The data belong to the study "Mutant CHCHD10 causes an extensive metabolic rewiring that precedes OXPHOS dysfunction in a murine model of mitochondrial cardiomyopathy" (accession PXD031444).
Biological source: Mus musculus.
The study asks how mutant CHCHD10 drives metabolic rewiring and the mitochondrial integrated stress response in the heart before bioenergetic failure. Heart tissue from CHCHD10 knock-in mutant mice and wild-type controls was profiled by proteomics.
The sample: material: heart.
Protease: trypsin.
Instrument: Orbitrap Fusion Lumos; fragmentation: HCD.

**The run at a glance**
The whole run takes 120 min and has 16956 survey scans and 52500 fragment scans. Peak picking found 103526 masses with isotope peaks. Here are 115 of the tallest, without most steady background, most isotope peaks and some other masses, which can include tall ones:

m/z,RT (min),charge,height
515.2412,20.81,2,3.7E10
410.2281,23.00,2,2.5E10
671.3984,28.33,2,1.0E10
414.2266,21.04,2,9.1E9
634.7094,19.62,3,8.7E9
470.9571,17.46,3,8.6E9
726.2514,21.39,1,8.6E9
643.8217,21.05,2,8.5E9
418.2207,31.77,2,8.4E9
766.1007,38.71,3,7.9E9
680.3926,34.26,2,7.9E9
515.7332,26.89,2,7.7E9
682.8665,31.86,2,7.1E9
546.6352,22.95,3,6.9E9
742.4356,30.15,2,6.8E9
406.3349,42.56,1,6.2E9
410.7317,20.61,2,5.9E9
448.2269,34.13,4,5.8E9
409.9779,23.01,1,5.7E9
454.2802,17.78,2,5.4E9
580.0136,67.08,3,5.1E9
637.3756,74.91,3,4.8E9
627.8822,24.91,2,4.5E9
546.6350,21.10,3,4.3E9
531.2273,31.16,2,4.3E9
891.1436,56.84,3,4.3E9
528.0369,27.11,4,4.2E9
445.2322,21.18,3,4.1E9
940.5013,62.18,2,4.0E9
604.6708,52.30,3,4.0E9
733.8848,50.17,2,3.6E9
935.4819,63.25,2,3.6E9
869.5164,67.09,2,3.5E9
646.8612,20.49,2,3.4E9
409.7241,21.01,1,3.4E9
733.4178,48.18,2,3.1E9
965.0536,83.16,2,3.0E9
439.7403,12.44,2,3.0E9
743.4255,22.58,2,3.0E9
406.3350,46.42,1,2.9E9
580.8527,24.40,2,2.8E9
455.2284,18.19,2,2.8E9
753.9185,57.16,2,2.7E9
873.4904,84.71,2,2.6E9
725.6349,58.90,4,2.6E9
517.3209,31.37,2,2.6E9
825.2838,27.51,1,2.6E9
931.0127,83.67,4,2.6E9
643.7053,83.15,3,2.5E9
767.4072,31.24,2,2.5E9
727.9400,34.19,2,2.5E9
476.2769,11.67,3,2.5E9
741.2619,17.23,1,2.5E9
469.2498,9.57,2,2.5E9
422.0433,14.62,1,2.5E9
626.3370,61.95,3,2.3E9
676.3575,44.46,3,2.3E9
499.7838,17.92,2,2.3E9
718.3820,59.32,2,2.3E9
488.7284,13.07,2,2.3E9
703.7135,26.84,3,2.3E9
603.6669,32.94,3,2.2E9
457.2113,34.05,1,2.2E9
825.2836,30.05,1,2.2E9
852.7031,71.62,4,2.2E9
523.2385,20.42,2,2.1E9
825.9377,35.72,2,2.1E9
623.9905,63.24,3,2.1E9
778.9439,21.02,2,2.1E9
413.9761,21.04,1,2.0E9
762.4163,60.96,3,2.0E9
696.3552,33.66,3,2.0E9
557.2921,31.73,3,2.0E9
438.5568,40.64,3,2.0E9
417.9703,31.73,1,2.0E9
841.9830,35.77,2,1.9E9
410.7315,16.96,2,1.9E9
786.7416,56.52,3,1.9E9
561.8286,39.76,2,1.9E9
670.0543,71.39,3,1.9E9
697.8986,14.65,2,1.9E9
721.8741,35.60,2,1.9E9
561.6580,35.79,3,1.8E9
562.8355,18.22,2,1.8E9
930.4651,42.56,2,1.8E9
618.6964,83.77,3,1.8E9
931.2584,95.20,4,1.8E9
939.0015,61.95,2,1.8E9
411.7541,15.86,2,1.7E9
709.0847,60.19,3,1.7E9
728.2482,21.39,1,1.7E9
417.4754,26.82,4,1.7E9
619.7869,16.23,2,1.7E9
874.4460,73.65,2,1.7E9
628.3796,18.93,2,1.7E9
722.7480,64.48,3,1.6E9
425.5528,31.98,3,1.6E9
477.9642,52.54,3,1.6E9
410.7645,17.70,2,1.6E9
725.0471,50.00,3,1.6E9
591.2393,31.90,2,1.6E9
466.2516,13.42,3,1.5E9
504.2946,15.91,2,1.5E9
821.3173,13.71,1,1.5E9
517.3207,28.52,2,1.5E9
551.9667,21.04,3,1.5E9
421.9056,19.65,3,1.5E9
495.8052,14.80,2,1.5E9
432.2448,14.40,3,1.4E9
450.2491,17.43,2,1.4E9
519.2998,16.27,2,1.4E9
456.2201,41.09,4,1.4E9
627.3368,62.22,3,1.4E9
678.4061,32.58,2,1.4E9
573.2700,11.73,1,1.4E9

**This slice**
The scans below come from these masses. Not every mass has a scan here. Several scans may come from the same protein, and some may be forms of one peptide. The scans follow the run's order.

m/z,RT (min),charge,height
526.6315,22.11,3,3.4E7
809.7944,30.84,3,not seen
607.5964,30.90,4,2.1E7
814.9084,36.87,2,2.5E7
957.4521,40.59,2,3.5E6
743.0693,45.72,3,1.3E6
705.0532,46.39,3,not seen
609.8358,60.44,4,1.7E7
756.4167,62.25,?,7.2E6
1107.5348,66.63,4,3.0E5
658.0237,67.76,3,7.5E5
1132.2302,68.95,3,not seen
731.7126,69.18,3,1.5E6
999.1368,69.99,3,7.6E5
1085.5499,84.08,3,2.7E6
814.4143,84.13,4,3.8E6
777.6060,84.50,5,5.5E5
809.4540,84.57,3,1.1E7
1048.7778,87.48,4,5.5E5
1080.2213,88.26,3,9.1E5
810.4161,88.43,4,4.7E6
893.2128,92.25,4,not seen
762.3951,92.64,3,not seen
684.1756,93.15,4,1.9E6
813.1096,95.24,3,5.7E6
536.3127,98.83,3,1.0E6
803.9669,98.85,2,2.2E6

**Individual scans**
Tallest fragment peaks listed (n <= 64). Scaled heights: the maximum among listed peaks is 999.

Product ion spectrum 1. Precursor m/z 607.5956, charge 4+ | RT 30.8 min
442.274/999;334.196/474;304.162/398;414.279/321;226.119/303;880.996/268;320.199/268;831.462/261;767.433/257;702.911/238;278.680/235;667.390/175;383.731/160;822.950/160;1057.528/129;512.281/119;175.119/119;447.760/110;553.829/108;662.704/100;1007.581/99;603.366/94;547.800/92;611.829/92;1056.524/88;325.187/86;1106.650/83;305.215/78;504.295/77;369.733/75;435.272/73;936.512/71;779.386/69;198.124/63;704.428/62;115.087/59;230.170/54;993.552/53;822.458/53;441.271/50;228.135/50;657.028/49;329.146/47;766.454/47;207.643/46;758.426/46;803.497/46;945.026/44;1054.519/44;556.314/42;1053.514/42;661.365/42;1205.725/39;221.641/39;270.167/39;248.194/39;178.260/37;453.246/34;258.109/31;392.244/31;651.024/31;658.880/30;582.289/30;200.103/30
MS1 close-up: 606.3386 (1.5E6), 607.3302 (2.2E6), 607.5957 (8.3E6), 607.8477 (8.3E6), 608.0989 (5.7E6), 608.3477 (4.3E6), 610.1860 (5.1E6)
Labelled peaks:
175.119 y1 +R
304.162 y2 +E
1007.581 y6
504.295 y6²⁺
1106.650 y7 +V
553.829 y7²⁺
1205.725 y8 +V
603.366 y8²⁺
702.911 y10²⁺ +AQ
767.433 y11²⁺ +E
831.462 y12²⁺ +Q
880.996 y13²⁺ +V
945.026 y14²⁺ +Q
993.552 y15²⁺ +P
662.704 y15³⁺
442.274 b1 +(+304.21)-H
221.641 b1²⁺
270.167 b2²⁺ +P
667.390 b3 +Q
334.196 b3²⁺
766.454 b4 +V
383.731 b4²⁺
447.760 b5²⁺ +Q
512.281 b6²⁺ +E
547.800 b7²⁺ +A
611.829 b8²⁺ +Q
661.365 b9²⁺ +V
658.880 y9-NH3²⁺
758.426 y11-H2O²⁺
822.458 y12-H2O²⁺
822.950 y12-NH3²⁺
936.512 y14-NH3²⁺
325.187 b3-H2O²⁺
414.279 a1
198.124 internal-PQ-CO
200.103 internal-AQ
226.119 internal-PQ
228.135 internal-QV
258.109 internal-QE
329.146 internal-QEA
453.246 internal-PQVQ
582.289 internal-PQVQE
704.428 internal-GVK(+304.21)D
305.215 cleaved tag
Call: (+304.21)-HPQVQEAQVVGVK(+304.21)DER
Certainty: 99%
Close rivals: none found

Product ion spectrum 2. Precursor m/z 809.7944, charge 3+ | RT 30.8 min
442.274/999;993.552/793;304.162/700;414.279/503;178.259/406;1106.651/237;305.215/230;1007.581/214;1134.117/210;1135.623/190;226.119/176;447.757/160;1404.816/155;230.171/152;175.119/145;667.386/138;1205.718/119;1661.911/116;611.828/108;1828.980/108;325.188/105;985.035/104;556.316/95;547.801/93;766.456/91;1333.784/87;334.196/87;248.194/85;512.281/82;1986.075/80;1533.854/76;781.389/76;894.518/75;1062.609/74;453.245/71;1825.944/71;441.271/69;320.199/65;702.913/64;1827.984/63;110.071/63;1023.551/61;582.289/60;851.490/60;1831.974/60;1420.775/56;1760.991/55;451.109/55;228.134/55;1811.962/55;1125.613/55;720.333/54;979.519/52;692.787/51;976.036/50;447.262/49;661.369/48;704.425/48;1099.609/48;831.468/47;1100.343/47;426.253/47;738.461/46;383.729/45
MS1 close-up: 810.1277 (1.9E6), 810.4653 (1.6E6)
Same neutral mass as scan 1, in a different charge state and at about the same time. Shared peaks include scan 1's y1, y2, y6, y7, y8, y10²⁺, y12²⁺ and y15²⁺.
Labelled peaks:
175.119 y1 +R
304.162 y2 +E
851.490 y4 +K(+304.21)D
426.253 y4²⁺
1007.581 y6 +GV
1106.651 y7 +V
1205.718 y8 +V
1333.784 y9 +Q
1404.816 y10 +A
702.913 y10²⁺
1533.854 y11 +E
1661.911 y12 +Q
831.468 y12²⁺
1760.991 y13 +V
1986.075 y15 +PQ
993.552 y15²⁺
442.274 b1 +(+304.21)-H
667.386 b3 +PQ
334.196 b3²⁺
766.456 b4 +V
383.729 b4²⁺
894.518 b5 +Q
447.757 b5²⁺
1023.551 b6 +E
512.281 b6²⁺
547.801 b7²⁺ +A
611.828 b8²⁺ +Q
661.369 b9²⁺ +V
1420.775 b10 +V
1062.609 b14²⁺
985.035 y15-NH3²⁺
325.188 b3-H2O²⁺
414.279 a1
738.461 a4
226.119 internal-PQ
228.134 internal-QV
453.245 internal-PQVQ
582.289 internal-PQVQE
704.425 internal-GVK(+304.21)D
110.071 imm H
305.215 cleaved tag
Call: (+304.21)-HPQVQEAQVVGVK(+304.21)DER
Certainty: 99%
Close rivals: none found

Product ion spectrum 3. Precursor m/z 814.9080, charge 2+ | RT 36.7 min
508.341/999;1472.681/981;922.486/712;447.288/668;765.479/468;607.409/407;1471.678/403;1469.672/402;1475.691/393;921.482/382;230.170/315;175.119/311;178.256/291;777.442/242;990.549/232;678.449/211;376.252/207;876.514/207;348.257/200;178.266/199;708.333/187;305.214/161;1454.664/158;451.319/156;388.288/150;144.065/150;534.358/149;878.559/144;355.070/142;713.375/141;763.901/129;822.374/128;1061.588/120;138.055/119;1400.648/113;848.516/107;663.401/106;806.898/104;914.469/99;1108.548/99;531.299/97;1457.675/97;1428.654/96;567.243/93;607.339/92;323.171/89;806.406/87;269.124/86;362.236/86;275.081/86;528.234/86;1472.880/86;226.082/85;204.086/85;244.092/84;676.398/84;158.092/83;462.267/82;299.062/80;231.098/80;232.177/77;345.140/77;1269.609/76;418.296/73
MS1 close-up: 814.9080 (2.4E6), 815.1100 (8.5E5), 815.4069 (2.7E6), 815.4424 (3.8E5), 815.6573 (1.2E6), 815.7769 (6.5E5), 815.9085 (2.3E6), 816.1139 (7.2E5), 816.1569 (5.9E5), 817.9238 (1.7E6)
Labelled peaks:
175.119 y1 +R
462.267 y4 +TVS
676.398 y6 +TL
921.482 y8 +NM
362.236 b1 +(+304.21)-G
708.333 b4 +C(+57.02)AD
822.374 b5 +N
158.092 y1-NH3
305.214 cleaved tag
Call: (+304.21)-GC(+57.02)ADNMTLTVSR
Certainty: 90%
Close rivals: none found

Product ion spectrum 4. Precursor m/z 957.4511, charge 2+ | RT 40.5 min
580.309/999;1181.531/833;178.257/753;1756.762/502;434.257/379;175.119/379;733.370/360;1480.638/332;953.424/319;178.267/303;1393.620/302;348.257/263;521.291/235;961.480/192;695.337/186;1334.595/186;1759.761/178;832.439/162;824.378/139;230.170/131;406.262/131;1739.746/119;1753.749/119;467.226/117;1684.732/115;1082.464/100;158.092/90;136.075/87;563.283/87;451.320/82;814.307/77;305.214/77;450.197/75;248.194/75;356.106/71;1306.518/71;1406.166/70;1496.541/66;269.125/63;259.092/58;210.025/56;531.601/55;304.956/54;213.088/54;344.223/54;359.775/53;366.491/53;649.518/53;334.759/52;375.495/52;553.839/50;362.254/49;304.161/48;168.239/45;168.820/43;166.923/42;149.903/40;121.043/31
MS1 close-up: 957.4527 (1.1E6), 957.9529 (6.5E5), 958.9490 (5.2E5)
Labelled peaks:
175.119 y1 +R
304.161 y2 +E
467.226 y3 +Y
580.309 y4 +L
695.337 y5 +D
824.378 y6 +E
953.424 y7 +E
1082.464 y8 +E
1181.531 y9 +V
1393.620 y11 +PD
1480.638 y12 +S
434.257 b1 +(+304.21)-E
521.291 b2 +S
733.370 b4 +PD
832.439 b5 +V
961.480 b6 +E
1334.595 b9 +EED
158.092 y1-NH3
450.197 y3-NH3
563.283 y4-NH3
406.262 a1
213.088 internal-PD
259.092 internal-EE
136.075 imm Y
305.214 cleaved tag
Call: (+304.21)-ESPDVEEEDLYER
Certainty: 99%
Close rivals: none found

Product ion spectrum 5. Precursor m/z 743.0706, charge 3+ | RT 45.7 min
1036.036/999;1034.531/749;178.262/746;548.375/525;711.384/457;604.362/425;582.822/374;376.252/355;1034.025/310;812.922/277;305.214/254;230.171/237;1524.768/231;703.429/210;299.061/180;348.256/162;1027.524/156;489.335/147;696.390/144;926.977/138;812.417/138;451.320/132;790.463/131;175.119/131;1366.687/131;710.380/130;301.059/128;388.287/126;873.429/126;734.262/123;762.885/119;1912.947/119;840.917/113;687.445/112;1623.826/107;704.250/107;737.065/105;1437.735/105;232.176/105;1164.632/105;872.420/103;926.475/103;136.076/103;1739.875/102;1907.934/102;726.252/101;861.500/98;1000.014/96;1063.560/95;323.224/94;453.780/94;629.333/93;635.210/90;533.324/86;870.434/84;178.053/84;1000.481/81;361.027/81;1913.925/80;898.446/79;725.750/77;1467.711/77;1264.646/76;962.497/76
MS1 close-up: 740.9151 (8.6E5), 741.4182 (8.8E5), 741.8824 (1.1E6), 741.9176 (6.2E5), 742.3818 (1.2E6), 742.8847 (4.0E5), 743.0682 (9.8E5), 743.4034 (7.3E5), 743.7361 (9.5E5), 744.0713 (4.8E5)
Labelled peaks:
451.320 y1 +K(+304.21)
548.375 y2 +P
453.780 y5²⁺ +MAR
1164.632 y7 +EE
582.822 y7²⁺
1366.687 y9 +SD
1437.735 y10 +A
1524.768 y11 +S
762.885 y11²⁺
1623.826 y12 +V
812.417 y12²⁺
926.475 y14²⁺ +LD
376.252 b1 +(+304.21)-A
489.335 b2 +L
604.362 b3 +D
703.429 b4 +V
790.463 b5 +S
861.500 b6 +A
1063.560 b8 +SD
687.445 y3-NH3
348.256 a1
737.065 precursor-H2O³⁺
305.214 cleaved tag
926.977 y14²⁺ iso1
Call: (+304.21)-ALDVSASDEEMARPK(+304.21)
Certainty: 99%
Close rivals: none found

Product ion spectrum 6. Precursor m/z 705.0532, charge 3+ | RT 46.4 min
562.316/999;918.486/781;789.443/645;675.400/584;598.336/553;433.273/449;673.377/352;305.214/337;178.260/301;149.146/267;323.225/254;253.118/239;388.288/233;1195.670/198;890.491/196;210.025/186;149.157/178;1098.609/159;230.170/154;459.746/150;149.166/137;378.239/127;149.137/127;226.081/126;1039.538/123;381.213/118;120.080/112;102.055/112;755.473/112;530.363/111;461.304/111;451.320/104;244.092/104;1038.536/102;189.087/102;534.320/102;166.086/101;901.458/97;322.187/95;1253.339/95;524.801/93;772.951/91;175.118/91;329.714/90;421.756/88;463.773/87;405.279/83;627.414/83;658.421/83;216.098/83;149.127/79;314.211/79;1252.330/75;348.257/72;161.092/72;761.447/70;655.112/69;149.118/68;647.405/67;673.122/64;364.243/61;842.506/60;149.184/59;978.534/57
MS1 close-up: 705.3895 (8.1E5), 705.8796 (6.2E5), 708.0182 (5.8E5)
Labelled peaks:
166.086 y1 +F
253.118 y2 +S
1098.609 y7
1195.670 y8 +P
598.336 y8²⁺
433.273 b1 +(+304.21)-Q
562.316 b2 +E
675.400 b3 +L
789.443 b4 +N
918.486 b5 +E
772.951 b8²⁺ +PPK(+304.21)
901.458 b5-NH3
405.279 a1
534.320 a2
647.405 a3
761.447 a4
890.491 a5
161.092 internal-ST-CO
189.087 internal-ST
216.098 internal-QS
226.081 internal-NE-H2O
244.092 internal-NE
530.363 internal-PK(+304.21)
627.414 internal-PPK(+304.21)
658.421 internal-PK(+304.21)Q
755.473 internal-PPK(+304.21)Q
842.506 internal-PPK(+304.21)QS
102.055 imm E
120.080 imm F
305.214 cleaved tag
Call: (+304.21)-QELNEPPK(+304.21)QSTSF
Certainty: 99%
Close rivals: none found

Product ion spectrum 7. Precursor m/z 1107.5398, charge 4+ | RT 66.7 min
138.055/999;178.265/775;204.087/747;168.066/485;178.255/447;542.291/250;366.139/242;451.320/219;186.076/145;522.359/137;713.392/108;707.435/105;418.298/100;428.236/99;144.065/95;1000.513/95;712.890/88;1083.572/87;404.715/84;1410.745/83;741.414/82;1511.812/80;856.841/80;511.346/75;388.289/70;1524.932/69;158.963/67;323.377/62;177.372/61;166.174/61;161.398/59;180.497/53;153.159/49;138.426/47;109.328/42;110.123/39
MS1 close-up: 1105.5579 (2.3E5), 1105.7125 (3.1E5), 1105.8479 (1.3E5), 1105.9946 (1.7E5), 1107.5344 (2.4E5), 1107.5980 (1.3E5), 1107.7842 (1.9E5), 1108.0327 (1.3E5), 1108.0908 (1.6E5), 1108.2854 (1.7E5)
Labelled peaks: nothing assigned
Call: unidentified

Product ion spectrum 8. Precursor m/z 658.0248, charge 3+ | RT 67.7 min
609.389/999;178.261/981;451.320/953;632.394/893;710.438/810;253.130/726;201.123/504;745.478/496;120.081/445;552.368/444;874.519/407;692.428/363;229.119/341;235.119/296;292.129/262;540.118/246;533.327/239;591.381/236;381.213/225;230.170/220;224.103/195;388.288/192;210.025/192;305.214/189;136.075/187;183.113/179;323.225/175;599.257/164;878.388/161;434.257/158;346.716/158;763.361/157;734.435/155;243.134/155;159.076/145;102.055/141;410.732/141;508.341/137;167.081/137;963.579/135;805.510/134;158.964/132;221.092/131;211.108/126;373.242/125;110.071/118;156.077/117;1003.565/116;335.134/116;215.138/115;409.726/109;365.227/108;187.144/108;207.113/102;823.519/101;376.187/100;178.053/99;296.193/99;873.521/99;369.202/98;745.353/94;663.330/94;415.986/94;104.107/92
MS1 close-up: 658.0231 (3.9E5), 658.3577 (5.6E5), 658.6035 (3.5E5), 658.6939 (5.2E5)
Labelled peaks:
451.320 y1 +K(+304.21)
552.368 y2 +T
609.389 y3 +G
710.438 y4 +T
823.519 y5 +I
229.119 b2 +EV
376.187 b3 +F
763.361 b7
878.388 b8 +D
591.381 y3-H2O
296.193 y3-H2O²⁺
692.428 y4-H2O
346.716 y4-H2O²⁺
805.510 y5-H2O
963.579 y7-H2O
211.108 b2-H2O
745.353 b7-H2O
102.055 a1
201.123 a2
159.076 internal-SA
187.144 internal-IT-CO
215.138 internal-IT
120.081 imm F
305.214 cleaved tag
Call: EVFSTQADLSAITGTK(+304.21)
Certainty: 99%
Close rivals: none found

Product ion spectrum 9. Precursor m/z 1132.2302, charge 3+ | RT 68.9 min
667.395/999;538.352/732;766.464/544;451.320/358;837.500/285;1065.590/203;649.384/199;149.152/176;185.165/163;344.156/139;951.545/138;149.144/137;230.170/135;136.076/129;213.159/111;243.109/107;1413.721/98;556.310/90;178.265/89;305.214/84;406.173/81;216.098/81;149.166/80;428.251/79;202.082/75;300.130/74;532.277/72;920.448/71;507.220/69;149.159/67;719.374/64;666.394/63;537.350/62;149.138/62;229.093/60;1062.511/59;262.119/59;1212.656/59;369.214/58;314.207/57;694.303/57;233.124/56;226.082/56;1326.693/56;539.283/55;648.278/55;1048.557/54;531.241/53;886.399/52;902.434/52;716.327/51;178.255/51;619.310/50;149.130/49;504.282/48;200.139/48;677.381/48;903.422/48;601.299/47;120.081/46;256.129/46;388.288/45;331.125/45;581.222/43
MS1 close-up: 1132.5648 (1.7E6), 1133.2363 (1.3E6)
Labelled peaks:
451.320 y1 +K(+304.21)
538.352 y2 +S
667.395 y3 +E
766.464 y4 +V
837.500 y5 +A
951.545 y6 +N
1065.590 y7 +N
1212.656 y8 +F
1326.693 y9 +N
1413.721 y10 +S
213.159 b2 +VI
314.207 b3 +T
428.251 b4 +N
556.310 b5 +Q
719.374 b6 +Y
920.448 b8 +NS
649.384 y3-H2O
1048.557 y7-NH3
539.283 b5-NH3
902.434 b8-H2O
903.422 b8-NH3
185.165 a2
202.082 internal-NS
216.098 internal-TN
229.093 internal-NN
243.109 internal-NQ
256.129 internal-PTG
262.119 internal-NF
300.130 internal-NNA
331.125 internal-SEN
344.156 internal-TNQ
369.214 internal-PTGL
406.173 internal-NQY
507.220 internal-TNQY
532.277 internal-PTGLY
619.310 internal-PTGLYS
120.081 imm F
136.076 imm Y
305.214 cleaved tag
Call: VITNQYNSPTGLYSSENISNFNNAVESK(+304.21)
Certainty: 99%
Close rivals: none found

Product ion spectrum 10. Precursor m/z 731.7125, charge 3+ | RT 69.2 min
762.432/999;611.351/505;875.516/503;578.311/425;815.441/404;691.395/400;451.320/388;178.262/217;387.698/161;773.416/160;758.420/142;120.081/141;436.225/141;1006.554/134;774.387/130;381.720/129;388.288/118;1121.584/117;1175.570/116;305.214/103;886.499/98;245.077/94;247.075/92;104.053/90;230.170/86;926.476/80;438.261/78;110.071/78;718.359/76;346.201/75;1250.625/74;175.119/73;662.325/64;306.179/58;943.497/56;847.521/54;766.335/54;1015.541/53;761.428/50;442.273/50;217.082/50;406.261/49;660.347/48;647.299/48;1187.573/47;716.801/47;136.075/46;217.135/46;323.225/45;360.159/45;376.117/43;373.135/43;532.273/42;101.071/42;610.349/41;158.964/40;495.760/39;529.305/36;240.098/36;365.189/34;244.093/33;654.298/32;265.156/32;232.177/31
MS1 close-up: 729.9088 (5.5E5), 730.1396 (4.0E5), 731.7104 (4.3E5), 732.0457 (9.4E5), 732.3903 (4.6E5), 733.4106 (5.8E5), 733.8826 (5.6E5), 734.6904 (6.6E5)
Labelled peaks:
451.320 y1 +K(+304.21)
611.351 y2 +C(+57.02)
306.179 y2²⁺
758.420 y3 +F
815.441 y4 +G
943.497 y5 +Q
1187.573 y7 +DE
406.261 b1 +(+304.21)-T
578.311 b3 +GD
691.395 b4 +I
762.432 b5 +A
875.516 b6 +L
1006.554 b7 +M
1121.584 b8 +D
1250.625 b9 +E
926.476 y5-NH3
847.521 a6
217.082 internal-DE-CO
245.077 internal-DE
247.075 internal-MD
360.159 internal-LMD
373.135 internal-DEQ
376.117 internal-MDE
101.071 imm Q
104.053 imm M
120.081 imm F
305.214 cleaved tag
Call: (+304.21)-TGDIALMDEQGFC(+57.02)K(+304.21)
Certainty: 99%
Close rivals: none found

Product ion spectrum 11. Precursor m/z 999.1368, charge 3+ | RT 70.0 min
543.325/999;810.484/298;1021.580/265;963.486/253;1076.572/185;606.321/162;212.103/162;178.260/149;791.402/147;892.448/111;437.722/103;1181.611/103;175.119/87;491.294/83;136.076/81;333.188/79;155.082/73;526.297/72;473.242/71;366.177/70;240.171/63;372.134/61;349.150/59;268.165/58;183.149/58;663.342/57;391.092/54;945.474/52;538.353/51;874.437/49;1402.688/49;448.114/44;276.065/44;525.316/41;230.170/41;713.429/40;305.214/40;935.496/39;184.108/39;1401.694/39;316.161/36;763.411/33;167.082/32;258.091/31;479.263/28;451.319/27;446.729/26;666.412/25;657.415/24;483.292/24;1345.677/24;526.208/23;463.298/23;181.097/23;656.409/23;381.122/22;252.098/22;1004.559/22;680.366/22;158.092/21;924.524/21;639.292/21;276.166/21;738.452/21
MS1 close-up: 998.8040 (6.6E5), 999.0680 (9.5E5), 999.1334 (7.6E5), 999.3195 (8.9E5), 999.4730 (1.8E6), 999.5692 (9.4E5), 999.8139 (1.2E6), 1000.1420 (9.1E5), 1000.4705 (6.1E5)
Labelled peaks:
175.119 y1 +R
276.166 y2 +T
333.188 y3 +G
543.325 y5 +PI
656.409 y6 +I
713.429 y7 +G
810.484 y8 +P
924.524 y9 +N
1021.580 y10 +P
1181.611 y11 +C(+57.02)
1401.694 y13 +GY
491.294 b1 +(+304.21)-W
606.321 b2 +D
663.342 b3 +G
791.402 b4 +Q
892.448 b5 +T
963.486 b6 +A
1076.572 b7 +I
158.092 y1-NH3
316.161 y3-NH3
525.316 y5-H2O
526.297 y5-NH3
1004.559 y10-NH3
874.437 b5-H2O
945.474 b6-H2O
463.298 a1
763.411 a4
935.496 a6
155.082 internal-PG
184.108 internal-PN-CO
212.103 internal-PN
258.091 internal-C(+57.02)P
268.165 internal-PGI
276.065 internal-C(+57.02)D
349.150 internal-GAGY
366.177 internal-PNPG
372.134 internal-C(+57.02)PN
381.122 internal-GYC(+57.02)
391.092 internal-C(+57.02)DD
448.114 internal-C(+57.02)DDG
479.263 internal-PNPGI
136.076 imm Y
305.214 cleaved tag
1402.688 y13 iso1
Call: (+304.21)-WDGQTAIC(+57.02)DDGAGYC(+57.02)PNPGIPIGTR
Certainty: 99%
Close rivals: none found

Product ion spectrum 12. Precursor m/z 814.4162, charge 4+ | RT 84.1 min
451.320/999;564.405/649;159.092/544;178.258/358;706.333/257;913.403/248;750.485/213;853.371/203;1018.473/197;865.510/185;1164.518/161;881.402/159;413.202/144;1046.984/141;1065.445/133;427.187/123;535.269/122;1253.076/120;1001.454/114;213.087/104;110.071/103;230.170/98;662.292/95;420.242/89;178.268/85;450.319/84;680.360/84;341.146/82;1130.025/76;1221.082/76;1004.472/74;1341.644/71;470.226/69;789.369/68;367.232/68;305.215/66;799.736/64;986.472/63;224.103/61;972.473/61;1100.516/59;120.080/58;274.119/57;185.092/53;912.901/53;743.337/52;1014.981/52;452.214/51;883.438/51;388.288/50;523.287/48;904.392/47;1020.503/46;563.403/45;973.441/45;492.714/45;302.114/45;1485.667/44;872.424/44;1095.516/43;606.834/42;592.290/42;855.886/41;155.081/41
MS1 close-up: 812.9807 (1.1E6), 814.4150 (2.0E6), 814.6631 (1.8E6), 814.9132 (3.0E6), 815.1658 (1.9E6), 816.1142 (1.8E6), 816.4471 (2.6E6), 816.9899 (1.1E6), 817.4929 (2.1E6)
Labelled peaks:
451.320 y1 +K(+304.21)
564.405 y2 +L
750.485 y3 +W
865.510 y4 +D
420.242 b1 +(+304.21)-D
535.269 b2 +D
592.290 b3 +G
706.333 b4 +N
853.371 b5 +M(+15.99)
1065.445 b7 +PD
1164.518 b8 +V
1485.667 b11 +PSH
743.337 b11²⁺
855.886 b13²⁺ +PQ
913.403 b14²⁺ +D
1018.473 b16²⁺ +PL
1046.984 b17²⁺ +G
1095.516 b18²⁺ +P
1253.076 b21²⁺ +SLD
367.232 y3-NH3²⁺
789.369 b5-CH4SO
1001.454 b7-CH4SO
1100.516 b8-CH4SO
904.392 b14-H2O²⁺
1130.025 b19-H2O²⁺
155.081 internal-GP
185.092 internal-PS
213.087 internal-PD
274.119 internal-DW-CO
302.114 internal-DW
341.146 internal-PQD
413.202 internal-PSLD
662.292 internal-PSHPQD
110.071 imm H
159.092 imm W
305.215 cleaved tag
Call: (+304.21)-DDGNM(+15.99)PDVPSHPQDPLGPSLDWLK(+304.21)
Certainty: 99%
Close rivals: none found

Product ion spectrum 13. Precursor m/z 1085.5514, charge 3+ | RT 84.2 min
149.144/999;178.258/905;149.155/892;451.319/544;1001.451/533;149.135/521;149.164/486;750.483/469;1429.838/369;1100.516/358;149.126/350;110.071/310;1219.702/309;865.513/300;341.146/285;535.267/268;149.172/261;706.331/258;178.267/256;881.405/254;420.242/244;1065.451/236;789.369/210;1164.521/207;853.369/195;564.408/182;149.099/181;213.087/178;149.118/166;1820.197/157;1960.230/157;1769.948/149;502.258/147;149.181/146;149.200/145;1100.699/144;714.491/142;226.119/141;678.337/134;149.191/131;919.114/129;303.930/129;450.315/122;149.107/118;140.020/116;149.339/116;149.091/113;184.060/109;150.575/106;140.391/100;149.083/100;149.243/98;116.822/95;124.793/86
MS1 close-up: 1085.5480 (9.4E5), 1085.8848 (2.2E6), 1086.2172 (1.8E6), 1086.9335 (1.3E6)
Same neutral mass as scan 12, at another charge and at about the same time. Recurring here: that scan's b4, b5, b7, b8, y1, y2, y3 and y4.
Labelled peaks:
451.319 y1 +K(+304.21)
564.408 y2 +L
750.483 y3 +W
865.513 y4 +D
1219.702 y8
1429.838 y10 +PL
420.242 b1 +(+304.21)-D
535.267 b2 +D
706.331 b4 +GN
853.369 b5 +M(+15.99)
1065.451 b7 +PD
1164.521 b8 +V
789.369 b5-CH4SO
1001.451 b7-CH4SO
1100.516 b8-CH4SO
678.337 a4
341.146 internal-PQD
110.071 imm H
Call: (+304.21)-DDGNM(+15.99)PDVPSHPQDPLGPSLDWLK(+304.21)
Certainty: 99%
Close rivals: none found

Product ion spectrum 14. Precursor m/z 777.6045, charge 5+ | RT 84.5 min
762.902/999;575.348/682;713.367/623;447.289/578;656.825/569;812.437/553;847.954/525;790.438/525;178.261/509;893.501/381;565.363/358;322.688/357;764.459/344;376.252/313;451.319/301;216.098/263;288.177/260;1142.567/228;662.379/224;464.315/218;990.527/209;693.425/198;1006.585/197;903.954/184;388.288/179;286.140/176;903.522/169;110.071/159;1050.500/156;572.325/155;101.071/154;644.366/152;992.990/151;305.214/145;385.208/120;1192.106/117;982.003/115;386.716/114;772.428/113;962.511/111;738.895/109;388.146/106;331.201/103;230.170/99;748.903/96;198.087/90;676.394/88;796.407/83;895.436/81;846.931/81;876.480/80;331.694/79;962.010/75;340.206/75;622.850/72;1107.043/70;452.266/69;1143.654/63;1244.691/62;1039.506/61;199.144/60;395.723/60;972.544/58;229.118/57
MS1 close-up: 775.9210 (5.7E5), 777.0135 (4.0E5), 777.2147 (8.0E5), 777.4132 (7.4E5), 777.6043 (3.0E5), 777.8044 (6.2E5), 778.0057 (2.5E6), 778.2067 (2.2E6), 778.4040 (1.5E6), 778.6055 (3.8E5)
Labelled peaks:
451.319 y1 +K(+304.21)
565.363 y2 +N
693.425 y3 +Q
764.459 y4 +A
893.501 y5 +E
1006.585 y6 +L
1143.654 y7 +H
572.325 y7²⁺
1244.691 y8 +T
622.850 y8²⁺
376.252 b1 +(+304.21)-A
447.289 b2 +A
676.394 y3-NH3
876.480 y5-NH3
286.140 internal-IGD
101.071 imm Q
110.071 imm H
305.214 cleaved tag
Call: (+304.21)-AAIAN(+0.98)LC(+57.02)IGDLITAIDGEDTSSMTHLEAQNK(+304.21) selected as M+2
Certainty: 65%
Close rivals: (+304.21)-AAIANLC(+57.02)IGDLITAIDGEDTSSMTHLEAQNK(+304.21) selected as M+3, probability 25%

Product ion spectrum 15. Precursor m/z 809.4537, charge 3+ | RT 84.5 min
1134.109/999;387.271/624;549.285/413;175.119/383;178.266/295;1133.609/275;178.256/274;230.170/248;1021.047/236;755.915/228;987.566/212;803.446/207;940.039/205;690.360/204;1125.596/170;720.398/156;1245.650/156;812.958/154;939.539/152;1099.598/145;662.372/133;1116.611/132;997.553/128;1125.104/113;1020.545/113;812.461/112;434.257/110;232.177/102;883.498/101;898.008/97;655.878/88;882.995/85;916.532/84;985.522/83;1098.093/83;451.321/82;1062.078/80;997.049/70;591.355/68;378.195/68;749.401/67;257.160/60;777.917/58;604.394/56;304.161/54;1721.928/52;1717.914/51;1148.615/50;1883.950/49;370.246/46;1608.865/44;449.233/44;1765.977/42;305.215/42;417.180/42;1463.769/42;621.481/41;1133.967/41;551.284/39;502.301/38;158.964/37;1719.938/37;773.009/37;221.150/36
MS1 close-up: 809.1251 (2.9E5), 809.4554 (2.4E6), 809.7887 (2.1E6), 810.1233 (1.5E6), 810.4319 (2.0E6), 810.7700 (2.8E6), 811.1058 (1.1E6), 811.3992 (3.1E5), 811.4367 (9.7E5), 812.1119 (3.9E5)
Labelled peaks:
175.119 y1 +R
387.271 y3 +LV
502.301 y4 +D
690.360 y6 +GM
803.446 y7 +L
916.532 y8 +L
987.566 y9 +A
1116.611 y10 +E
1245.650 y11 +E
882.995 y13²⁺ +SK(+304.21)
939.539 y14²⁺ +I
997.049 y15²⁺ +D
434.257 b1 +(+304.21)-E
549.285 b2 +D
662.372 b3 +I
749.401 b4 +S
591.355 b5²⁺ +K(+304.21)
655.878 b6²⁺ +E
720.398 b7²⁺ +E
755.915 b8²⁺ +A
812.461 b9²⁺ +L
1020.545 b13²⁺
257.160 y2-NH3
370.246 y3-NH3
417.180 internal-LGMD
305.215 cleaved tag
812.958 b9²⁺ iso1
883.498 y13²⁺ iso1
940.039 y14²⁺ iso1
997.553 y15²⁺ iso1
1021.047 b13²⁺ iso1
Call: (+304.21)-EDISK(+304.21)EEALLGMDLVR
Certainty: 99%
Close rivals: none found

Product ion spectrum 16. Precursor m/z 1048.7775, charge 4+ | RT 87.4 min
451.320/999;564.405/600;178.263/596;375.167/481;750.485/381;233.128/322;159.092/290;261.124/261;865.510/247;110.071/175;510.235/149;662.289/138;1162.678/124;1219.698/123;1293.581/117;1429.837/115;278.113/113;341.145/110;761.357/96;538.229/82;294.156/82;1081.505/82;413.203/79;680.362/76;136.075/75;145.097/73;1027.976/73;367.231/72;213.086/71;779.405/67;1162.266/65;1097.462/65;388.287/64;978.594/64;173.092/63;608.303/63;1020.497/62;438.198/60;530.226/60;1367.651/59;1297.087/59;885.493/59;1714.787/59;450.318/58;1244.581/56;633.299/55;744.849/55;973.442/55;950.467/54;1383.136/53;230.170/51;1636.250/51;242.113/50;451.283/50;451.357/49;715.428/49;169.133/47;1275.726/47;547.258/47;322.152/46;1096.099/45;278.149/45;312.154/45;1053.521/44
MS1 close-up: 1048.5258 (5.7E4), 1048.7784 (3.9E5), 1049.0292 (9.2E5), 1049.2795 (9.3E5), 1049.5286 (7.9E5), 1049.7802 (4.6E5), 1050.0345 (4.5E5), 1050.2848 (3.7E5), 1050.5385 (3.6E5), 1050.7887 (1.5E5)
Compared with scan 12, this peptide measures about 937.45 Da heavier. Recurring here: scan 12's y1, y2, y3 and y4.
Labelled peaks:
451.320 y1 +K(+304.21)
564.405 y2 +L
750.485 y3 +W
865.510 y4 +D
978.594 y5 +L
1162.678 y7 +PS
1219.698 y8 +G
1429.837 y10 +PL
715.428 y10²⁺
885.493 y13²⁺ +PQD
173.092 b2 +AT
367.231 y3-NH3²⁺
530.226 b5-NH3
145.097 a2
213.086 internal-PD
233.128 internal-PY-CO
242.113 internal-GPS
261.124 internal-PY
278.113 internal-YN
312.154 internal-PDV
322.152 internal-PSH
341.145 internal-PQD
375.167 internal-PYN
413.203 internal-PSLD
438.198 internal-PQDP
538.229 internal-PYNY
608.303 internal-PQDPLG
633.299 internal-PDVPSH
662.289 internal-PSHPQD
110.071 imm H
136.075 imm Y
159.092 imm W
Call: ATPYNYPVPVRDDGNMPDVPSHPQDPLGPSLDWLK(+304.21)
Certainty: 90%
Close rivals: none found

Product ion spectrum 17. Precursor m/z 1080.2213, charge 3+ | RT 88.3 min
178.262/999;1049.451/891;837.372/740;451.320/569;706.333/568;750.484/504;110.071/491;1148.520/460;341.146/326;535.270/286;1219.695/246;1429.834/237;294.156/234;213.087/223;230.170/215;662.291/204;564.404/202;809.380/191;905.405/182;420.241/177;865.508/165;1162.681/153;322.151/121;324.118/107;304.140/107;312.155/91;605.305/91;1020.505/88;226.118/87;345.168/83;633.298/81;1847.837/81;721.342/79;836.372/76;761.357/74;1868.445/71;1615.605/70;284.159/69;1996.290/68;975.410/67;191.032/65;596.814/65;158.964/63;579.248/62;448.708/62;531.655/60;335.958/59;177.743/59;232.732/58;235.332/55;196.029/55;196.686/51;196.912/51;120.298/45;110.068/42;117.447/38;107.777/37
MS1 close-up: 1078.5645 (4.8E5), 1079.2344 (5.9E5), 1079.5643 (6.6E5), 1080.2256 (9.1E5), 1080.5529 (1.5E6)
Compared with scan 13, the neutral mass is about 15.99 Da lighter. The peaks in common include that scan's b2, b4, y1, y2, y3, y4, y8 and y10. Moved by the same mass: scan 13's b5 to 837.372, b7 to 1049.451, b8 to 1148.520.
Labelled peaks:
451.320 y1 +K(+304.21)
564.404 y2 +L
750.484 y3 +W
865.508 y4 +D
1162.681 y7 +PSL
1219.695 y8 +G
1429.834 y10 +PL
420.241 b1 +(+304.21)-D
535.270 b2 +D
706.333 b4 +GN
837.372 b5 +M
1049.451 b7 +PD
1148.520 b8 +V
905.405 b14²⁺
809.380 a5
213.087 internal-PD
226.118 internal-PQ
284.159 internal-VPS
304.140 internal-PSH-H2O
312.155 internal-PDV
322.151 internal-PSH
341.146 internal-PQD
633.298 internal-PDVPSH
662.291 internal-PSHPQD
110.071 imm H
Call: (+304.21)-DDGNMPDVPSHPQDPLGPSLDWLK(+304.21)
Certainty: 99%
Close rivals: none found

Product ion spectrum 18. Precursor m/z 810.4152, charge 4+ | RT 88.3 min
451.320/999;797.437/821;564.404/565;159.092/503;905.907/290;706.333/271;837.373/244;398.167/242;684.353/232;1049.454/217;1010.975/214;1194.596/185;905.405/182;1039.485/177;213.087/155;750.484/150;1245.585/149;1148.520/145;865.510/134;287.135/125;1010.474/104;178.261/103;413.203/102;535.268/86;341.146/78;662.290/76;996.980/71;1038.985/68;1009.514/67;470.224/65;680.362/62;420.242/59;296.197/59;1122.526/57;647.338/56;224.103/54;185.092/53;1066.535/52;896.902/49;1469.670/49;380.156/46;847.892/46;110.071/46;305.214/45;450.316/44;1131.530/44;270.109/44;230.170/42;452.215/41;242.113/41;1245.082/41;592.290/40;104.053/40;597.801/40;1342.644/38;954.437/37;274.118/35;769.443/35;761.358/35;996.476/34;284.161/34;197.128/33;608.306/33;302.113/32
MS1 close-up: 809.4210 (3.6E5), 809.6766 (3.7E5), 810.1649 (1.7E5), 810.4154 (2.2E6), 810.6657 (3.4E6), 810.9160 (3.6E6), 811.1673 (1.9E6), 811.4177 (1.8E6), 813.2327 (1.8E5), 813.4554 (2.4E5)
Same neutral mass as scan 17, at another charge and at about the same time. Shared peaks include scan 17's b5, b7, b8, b14²⁺, y1, y2, y3 and y4.
Labelled peaks:
451.320 y1 +K(+304.21)
564.404 y2 +L
750.484 y3 +W
865.510 y4 +D
420.242 b1 +(+304.21)-D
535.268 b2 +D
592.290 b3 +G
706.333 b4 +N
837.373 b5 +M
1049.454 b7 +PD
1148.520 b8 +V
1245.585 b9 +P
1469.670 b11 +SH
847.892 b13²⁺ +PQ
905.405 b14²⁺ +D
1010.474 b16²⁺ +PL
1038.985 b17²⁺ +G
1245.082 b21²⁺
185.092 internal-PS
197.128 internal-VP
213.087 internal-PD
224.103 internal-GPS-H2O
242.113 internal-GPS
274.118 internal-DW-CO
284.161 internal-VPS
302.113 internal-DW
341.146 internal-PQD
413.203 internal-PSLD
608.306 internal-PQDPLG
662.290 internal-PSHPQD
104.053 imm M
110.071 imm H
159.092 imm W
305.214 cleaved tag
905.907 b14²⁺ iso1
1010.975 b16²⁺ iso1
Call: (+304.21)-DDGNMPDVPSHPQDPLGPSLDWLK(+304.21)
Certainty: 99%
Close rivals: none found

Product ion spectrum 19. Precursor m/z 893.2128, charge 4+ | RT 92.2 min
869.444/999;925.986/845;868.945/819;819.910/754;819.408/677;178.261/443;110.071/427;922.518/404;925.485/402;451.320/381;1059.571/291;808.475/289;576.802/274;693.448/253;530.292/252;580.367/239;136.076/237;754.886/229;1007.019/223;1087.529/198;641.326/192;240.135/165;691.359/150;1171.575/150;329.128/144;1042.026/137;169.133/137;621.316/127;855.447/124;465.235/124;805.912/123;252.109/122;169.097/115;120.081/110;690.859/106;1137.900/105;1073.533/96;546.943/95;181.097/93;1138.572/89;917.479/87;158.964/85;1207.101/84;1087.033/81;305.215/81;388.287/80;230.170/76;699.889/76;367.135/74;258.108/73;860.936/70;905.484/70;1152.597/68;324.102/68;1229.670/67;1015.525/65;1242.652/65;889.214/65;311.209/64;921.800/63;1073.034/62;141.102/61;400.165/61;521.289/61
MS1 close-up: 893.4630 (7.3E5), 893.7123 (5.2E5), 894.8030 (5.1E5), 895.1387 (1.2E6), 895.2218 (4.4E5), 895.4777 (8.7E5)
Labelled peaks:
451.320 y1 +K(+304.21)
580.367 y2 +E
693.448 y3 +L
808.475 y4 +D
922.518 y5 +N
1059.571 y6 +H
530.292 y6²⁺
860.936 y12²⁺
917.479 y13²⁺ +I
621.316 b3 +(+304.21)-NSD
1152.597 b7
576.802 b7²⁺
641.326 b8²⁺ +E
690.859 b9²⁺ +V
754.886 b10²⁺ +Q
819.408 b11²⁺ +E
868.945 b12²⁺ +V
925.485 b13²⁺ +I
1007.019 b14²⁺ +Y
1087.033 b15²⁺ +C(+57.02)
905.484 y5-NH3
521.289 y6-H2O²⁺
141.102 internal-PA-CO
169.097 internal-PA
240.135 internal-PAA
252.109 internal-HN
258.108 internal-QE
324.102 internal-YC(+57.02)
329.128 internal-C(+57.02)PA
367.135 internal-HND
400.165 internal-C(+57.02)PAA
110.071 imm H
120.081 imm F
136.076 imm Y
305.215 cleaved tag
691.359 b9²⁺ iso1
819.910 b11²⁺ iso1
869.444 b12²⁺ iso1
925.986 b13²⁺ iso1
1087.529 b15²⁺ iso1
Call: (+304.21)-NSDRLFDEVQEVIYC(+57.02)PAAVHNDLEK(+304.21)
Certainty: 99%
Close rivals: none found

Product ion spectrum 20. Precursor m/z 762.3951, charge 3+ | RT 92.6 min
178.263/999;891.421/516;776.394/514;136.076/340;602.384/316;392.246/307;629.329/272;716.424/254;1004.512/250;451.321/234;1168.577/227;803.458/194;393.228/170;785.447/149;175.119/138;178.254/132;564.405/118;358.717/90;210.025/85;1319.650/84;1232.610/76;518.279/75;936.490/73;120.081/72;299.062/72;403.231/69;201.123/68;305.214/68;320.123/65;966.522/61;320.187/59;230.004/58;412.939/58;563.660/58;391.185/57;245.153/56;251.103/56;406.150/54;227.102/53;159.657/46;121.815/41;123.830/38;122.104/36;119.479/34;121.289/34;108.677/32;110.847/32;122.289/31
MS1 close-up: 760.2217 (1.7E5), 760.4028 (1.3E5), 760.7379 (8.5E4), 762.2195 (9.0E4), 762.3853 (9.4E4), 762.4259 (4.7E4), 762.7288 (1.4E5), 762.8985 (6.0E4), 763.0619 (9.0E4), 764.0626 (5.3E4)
Labelled peaks:
175.119 y1 +R
403.231 y3 +VE
629.329 y5 +PE
776.394 y6 +F
891.421 y7 +D
1004.512 y8 +I
1232.610 y10 +DL
1319.650 y11 +S
392.246 b1 +(+304.21)-S
602.384 b3 +PL
716.424 b4 +N
803.458 b5 +S
966.522 b6 +Y
1168.577 b8 +SD
785.447 b5-H2O
227.102 internal-PE
251.103 internal-SY
120.081 imm F
136.076 imm Y
305.214 cleaved tag
Call: (+304.21)-SPLNSYSDLIDFPEVER
Certainty: 99%
Close rivals: none found

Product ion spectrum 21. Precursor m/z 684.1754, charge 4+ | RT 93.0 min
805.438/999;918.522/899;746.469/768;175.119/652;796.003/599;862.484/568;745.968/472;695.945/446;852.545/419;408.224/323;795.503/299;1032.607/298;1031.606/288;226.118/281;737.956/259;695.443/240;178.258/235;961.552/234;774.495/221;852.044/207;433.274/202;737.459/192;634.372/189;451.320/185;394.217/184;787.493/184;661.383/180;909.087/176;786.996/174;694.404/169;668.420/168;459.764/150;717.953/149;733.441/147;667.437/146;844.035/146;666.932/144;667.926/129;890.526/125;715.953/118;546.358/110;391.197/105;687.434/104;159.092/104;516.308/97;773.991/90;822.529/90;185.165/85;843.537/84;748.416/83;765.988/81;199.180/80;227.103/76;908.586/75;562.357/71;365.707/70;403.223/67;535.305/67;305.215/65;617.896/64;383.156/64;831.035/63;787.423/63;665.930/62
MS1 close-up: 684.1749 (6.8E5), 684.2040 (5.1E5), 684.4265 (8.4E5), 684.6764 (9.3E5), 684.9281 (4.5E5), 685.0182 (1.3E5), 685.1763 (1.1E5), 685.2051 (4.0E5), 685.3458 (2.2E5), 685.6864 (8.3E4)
Labelled peaks:
175.119 y1 +R
666.932 y11²⁺
695.443 y12²⁺ +G
745.968 y13²⁺ +T
795.503 y14²⁺ +V
852.044 y15²⁺ +L
908.586 y16²⁺ +L
433.274 b1 +(+304.21)-Q
546.358 b2 +L
661.383 b3 +D
748.416 b4 +S
805.438 b5 +G
918.522 b6 +L
1031.606 b7 +L
737.459 y13-NH3²⁺
786.996 y14-NH3²⁺
843.537 y15-NH3²⁺
787.423 b5-H2O
890.526 a6
305.215 cleaved tag
667.437 y11²⁺ iso1
737.956 y13-NH3²⁺ iso1
746.469 y13²⁺ iso1
787.493 y14-NH3²⁺ iso1
844.035 y15-NH3²⁺ iso1
852.545 y15²⁺ iso1
1032.607 b7 iso1
Call: (+304.21)-QLDSGLLLVTGPLVINRVPLRR
Certainty: 99%
Close rivals: none found

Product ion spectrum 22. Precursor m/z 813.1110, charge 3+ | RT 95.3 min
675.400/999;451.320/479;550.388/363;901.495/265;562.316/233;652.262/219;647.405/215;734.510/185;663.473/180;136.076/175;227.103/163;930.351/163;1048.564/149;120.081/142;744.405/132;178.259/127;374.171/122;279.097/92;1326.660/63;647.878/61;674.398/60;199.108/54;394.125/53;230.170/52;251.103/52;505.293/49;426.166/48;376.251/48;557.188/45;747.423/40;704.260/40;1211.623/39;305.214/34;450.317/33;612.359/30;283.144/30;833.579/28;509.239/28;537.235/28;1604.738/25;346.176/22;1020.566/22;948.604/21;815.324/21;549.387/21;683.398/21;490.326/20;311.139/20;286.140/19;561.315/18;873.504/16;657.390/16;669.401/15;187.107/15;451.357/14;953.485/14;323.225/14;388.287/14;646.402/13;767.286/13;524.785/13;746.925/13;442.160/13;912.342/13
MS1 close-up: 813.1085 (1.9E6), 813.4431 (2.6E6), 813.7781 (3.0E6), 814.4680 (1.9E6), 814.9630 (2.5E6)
Labelled peaks:
451.320 y1 +K(+304.21)
550.388 y2 +V
663.473 y3 +L
734.510 y4 +A
833.579 y5 +V
948.604 y6 +D
376.251 b1 +(+304.21)-A
505.293 b2 +E
562.316 b3 +G
675.400 b4 +I
901.495 b6 +PE
1048.564 b7 +F
1211.623 b8 +Y
1326.660 b9 +D
1604.738 b11 +YD
657.390 b4-H2O
647.405 a4
873.504 a6
1020.566 a7
199.108 internal-PE-CO
227.103 internal-PE
251.103 internal-YD-CO
279.097 internal-YD
283.144 internal-FY-CO
286.140 internal-DVA
311.139 internal-FY
374.171 internal-PEF
394.125 internal-DYD
426.166 internal-FYD
442.160 internal-YDY
537.235 internal-PEFY
557.188 internal-YDYD
652.262 internal-PEFYD
815.324 internal-PEFYDY
120.081 imm F
136.076 imm Y
305.214 cleaved tag
Call: (+304.21)-AEGIPEFYDYDVALVK(+304.21)
Certainty: 99%
Close rivals: none found

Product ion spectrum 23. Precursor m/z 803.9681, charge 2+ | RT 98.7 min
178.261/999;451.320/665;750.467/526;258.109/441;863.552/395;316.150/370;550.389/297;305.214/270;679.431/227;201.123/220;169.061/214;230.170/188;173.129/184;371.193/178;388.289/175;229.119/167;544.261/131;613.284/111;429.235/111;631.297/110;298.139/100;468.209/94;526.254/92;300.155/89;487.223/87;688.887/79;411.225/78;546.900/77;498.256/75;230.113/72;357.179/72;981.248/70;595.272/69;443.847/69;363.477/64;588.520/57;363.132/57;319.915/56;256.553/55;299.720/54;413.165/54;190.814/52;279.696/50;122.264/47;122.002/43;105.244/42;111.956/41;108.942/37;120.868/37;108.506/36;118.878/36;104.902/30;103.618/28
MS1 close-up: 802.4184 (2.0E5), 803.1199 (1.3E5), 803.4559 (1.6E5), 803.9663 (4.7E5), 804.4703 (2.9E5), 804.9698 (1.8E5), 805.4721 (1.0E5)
Labelled peaks:
451.320 y1 +K(+304.21)
550.389 y2 +V
679.431 y3 +E
750.467 y4 +A
863.552 y5 +I
201.123 b2 +SL
316.150 b3 +D
429.235 b4 +L
544.261 b5 +D
631.297 b6 +S
298.139 b3-H2O
411.225 b4-H2O
526.254 b5-H2O
613.284 b6-H2O
173.129 a2
229.119 internal-LD
300.155 internal-AEV
305.214 cleaved tag
Call: SLDLDSIIAEVK(+304.21)
Certainty: 99%
Close rivals: none found

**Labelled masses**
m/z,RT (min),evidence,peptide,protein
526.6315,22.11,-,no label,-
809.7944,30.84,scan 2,(+304.21)-HPQVQEAQVVGVK(+304.21)DER,Acsf2
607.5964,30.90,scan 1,(+304.21)-HPQVQEAQVVGVK(+304.21)DER,Acsf2
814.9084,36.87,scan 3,(+304.21)-GC(+57.02)ADNMTLTVSR,Pdlim1
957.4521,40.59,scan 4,(+304.21)-ESPDVEEEDLYER,Ifit3
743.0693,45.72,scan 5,(+304.21)-ALDVSASDEEMARPK(+304.21),Apeh
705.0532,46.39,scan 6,(+304.21)-QELNEPPK(+304.21)QSTSF,Pdlim1
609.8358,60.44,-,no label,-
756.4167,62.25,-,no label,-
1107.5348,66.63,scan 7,no label,-
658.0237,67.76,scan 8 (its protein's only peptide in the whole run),EVFSTQADLSAITGTK(+304.21),Serpina3n (or a close relative) (rests on one peptide)
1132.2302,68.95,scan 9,VITNQYNSPTGLYSSENISNFNNAVESK(+304.21),Pdlim1
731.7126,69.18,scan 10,(+304.21)-TGDIALMDEQGFC(+57.02)K(+304.21),Acsf2
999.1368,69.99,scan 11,(+304.21)-WDGQTAIC(+57.02)DDGAGYC(+57.02)PNPGIPIGTR,Cfb
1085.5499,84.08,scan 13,(+304.21)-DDGNM(+15.99)PDVPSHPQDPLGPSLDWLK(+304.21),Ndufa3
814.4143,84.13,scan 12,(+304.21)-DDGNM(+15.99)PDVPSHPQDPLGPSLDWLK(+304.21),Ndufa3
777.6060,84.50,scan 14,(+304.21)-AAIAN(+0.98)LC(+57.02)IGDLITAIDGEDTSSMTHLEAQNK(+304.21) selected as M+2 (uncertain),Pdlim1
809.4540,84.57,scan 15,(+304.21)-EDISK(+304.21)EEALLGMDLVR,Scrn3
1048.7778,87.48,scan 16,ATPYNYPVPVRDDGNMPDVPSHPQDPLGPSLDWLK(+304.21),Ndufa3
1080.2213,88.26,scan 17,(+304.21)-DDGNMPDVPSHPQDPLGPSLDWLK(+304.21),Ndufa3
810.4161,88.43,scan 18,(+304.21)-DDGNMPDVPSHPQDPLGPSLDWLK(+304.21),Ndufa3
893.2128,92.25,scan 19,(+304.21)-NSDRLFDEVQEVIYC(+57.02)PAAVHNDLEK(+304.21),Scrn3
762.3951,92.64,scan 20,(+304.21)-SPLNSYSDLIDFPEVER,Ifit3
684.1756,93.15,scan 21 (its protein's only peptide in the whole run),(+304.21)-QLDSGLLLVTGPLVINRVPLRR,Rpl6 (rests on one peptide)
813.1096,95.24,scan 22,(+304.21)-AEGIPEFYDYDVALVK(+304.21),Cfb
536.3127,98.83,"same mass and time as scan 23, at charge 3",SLDLDSIIAEVK(+304.21),"KRT1 of Homo sapiens (or a close relative), a contaminant"
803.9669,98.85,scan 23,SLDLDSIIAEVK(+304.21),"KRT1 of Homo sapiens (or a close relative), a contaminant"

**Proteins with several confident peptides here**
- Scans 1, 2 and 10: 2 peptides of Medium-chain acyl-CoA ligase ACSF2, mitochondrial (Acsf2, Q8VCW8). These scans cover residues 491-504 and 532-547 of its 615 residues.
- Scans 3, 6, 9 and 14: 4 peptides of PDZ and LIM domain protein 1 (Pdlim1, O70400). These scans cover residues 39-69, 72-83, 137-164 and 202-214 of its 327 residues.
- Scans 4 and 20: 2 peptides of Interferon-induced protein with tetratricopeptide repeats 3 (Ifit3, Q64345). These scans cover residues 327-343 and 352-364 of its 403 residues.
- Scans 11 and 22: 2 peptides of Complement factor B (Cfb, P04186). These scans cover residues 148-172 and 563-578 of its 761 residues.
- Scans 12, 13, 16, 17 and 18: 2 peptides of NADH dehydrogenase [ubiquinone] 1 alpha subcomplex subunit 3 (Ndufa3, Q9CQ91). These scans cover residues 48-82 of its 84 residues.
- Scans 15 and 19: 2 peptides of Secernin-3 (Scrn3, Q3TMH2). These scans cover residues 26-50 and 99-114 of its 418 residues.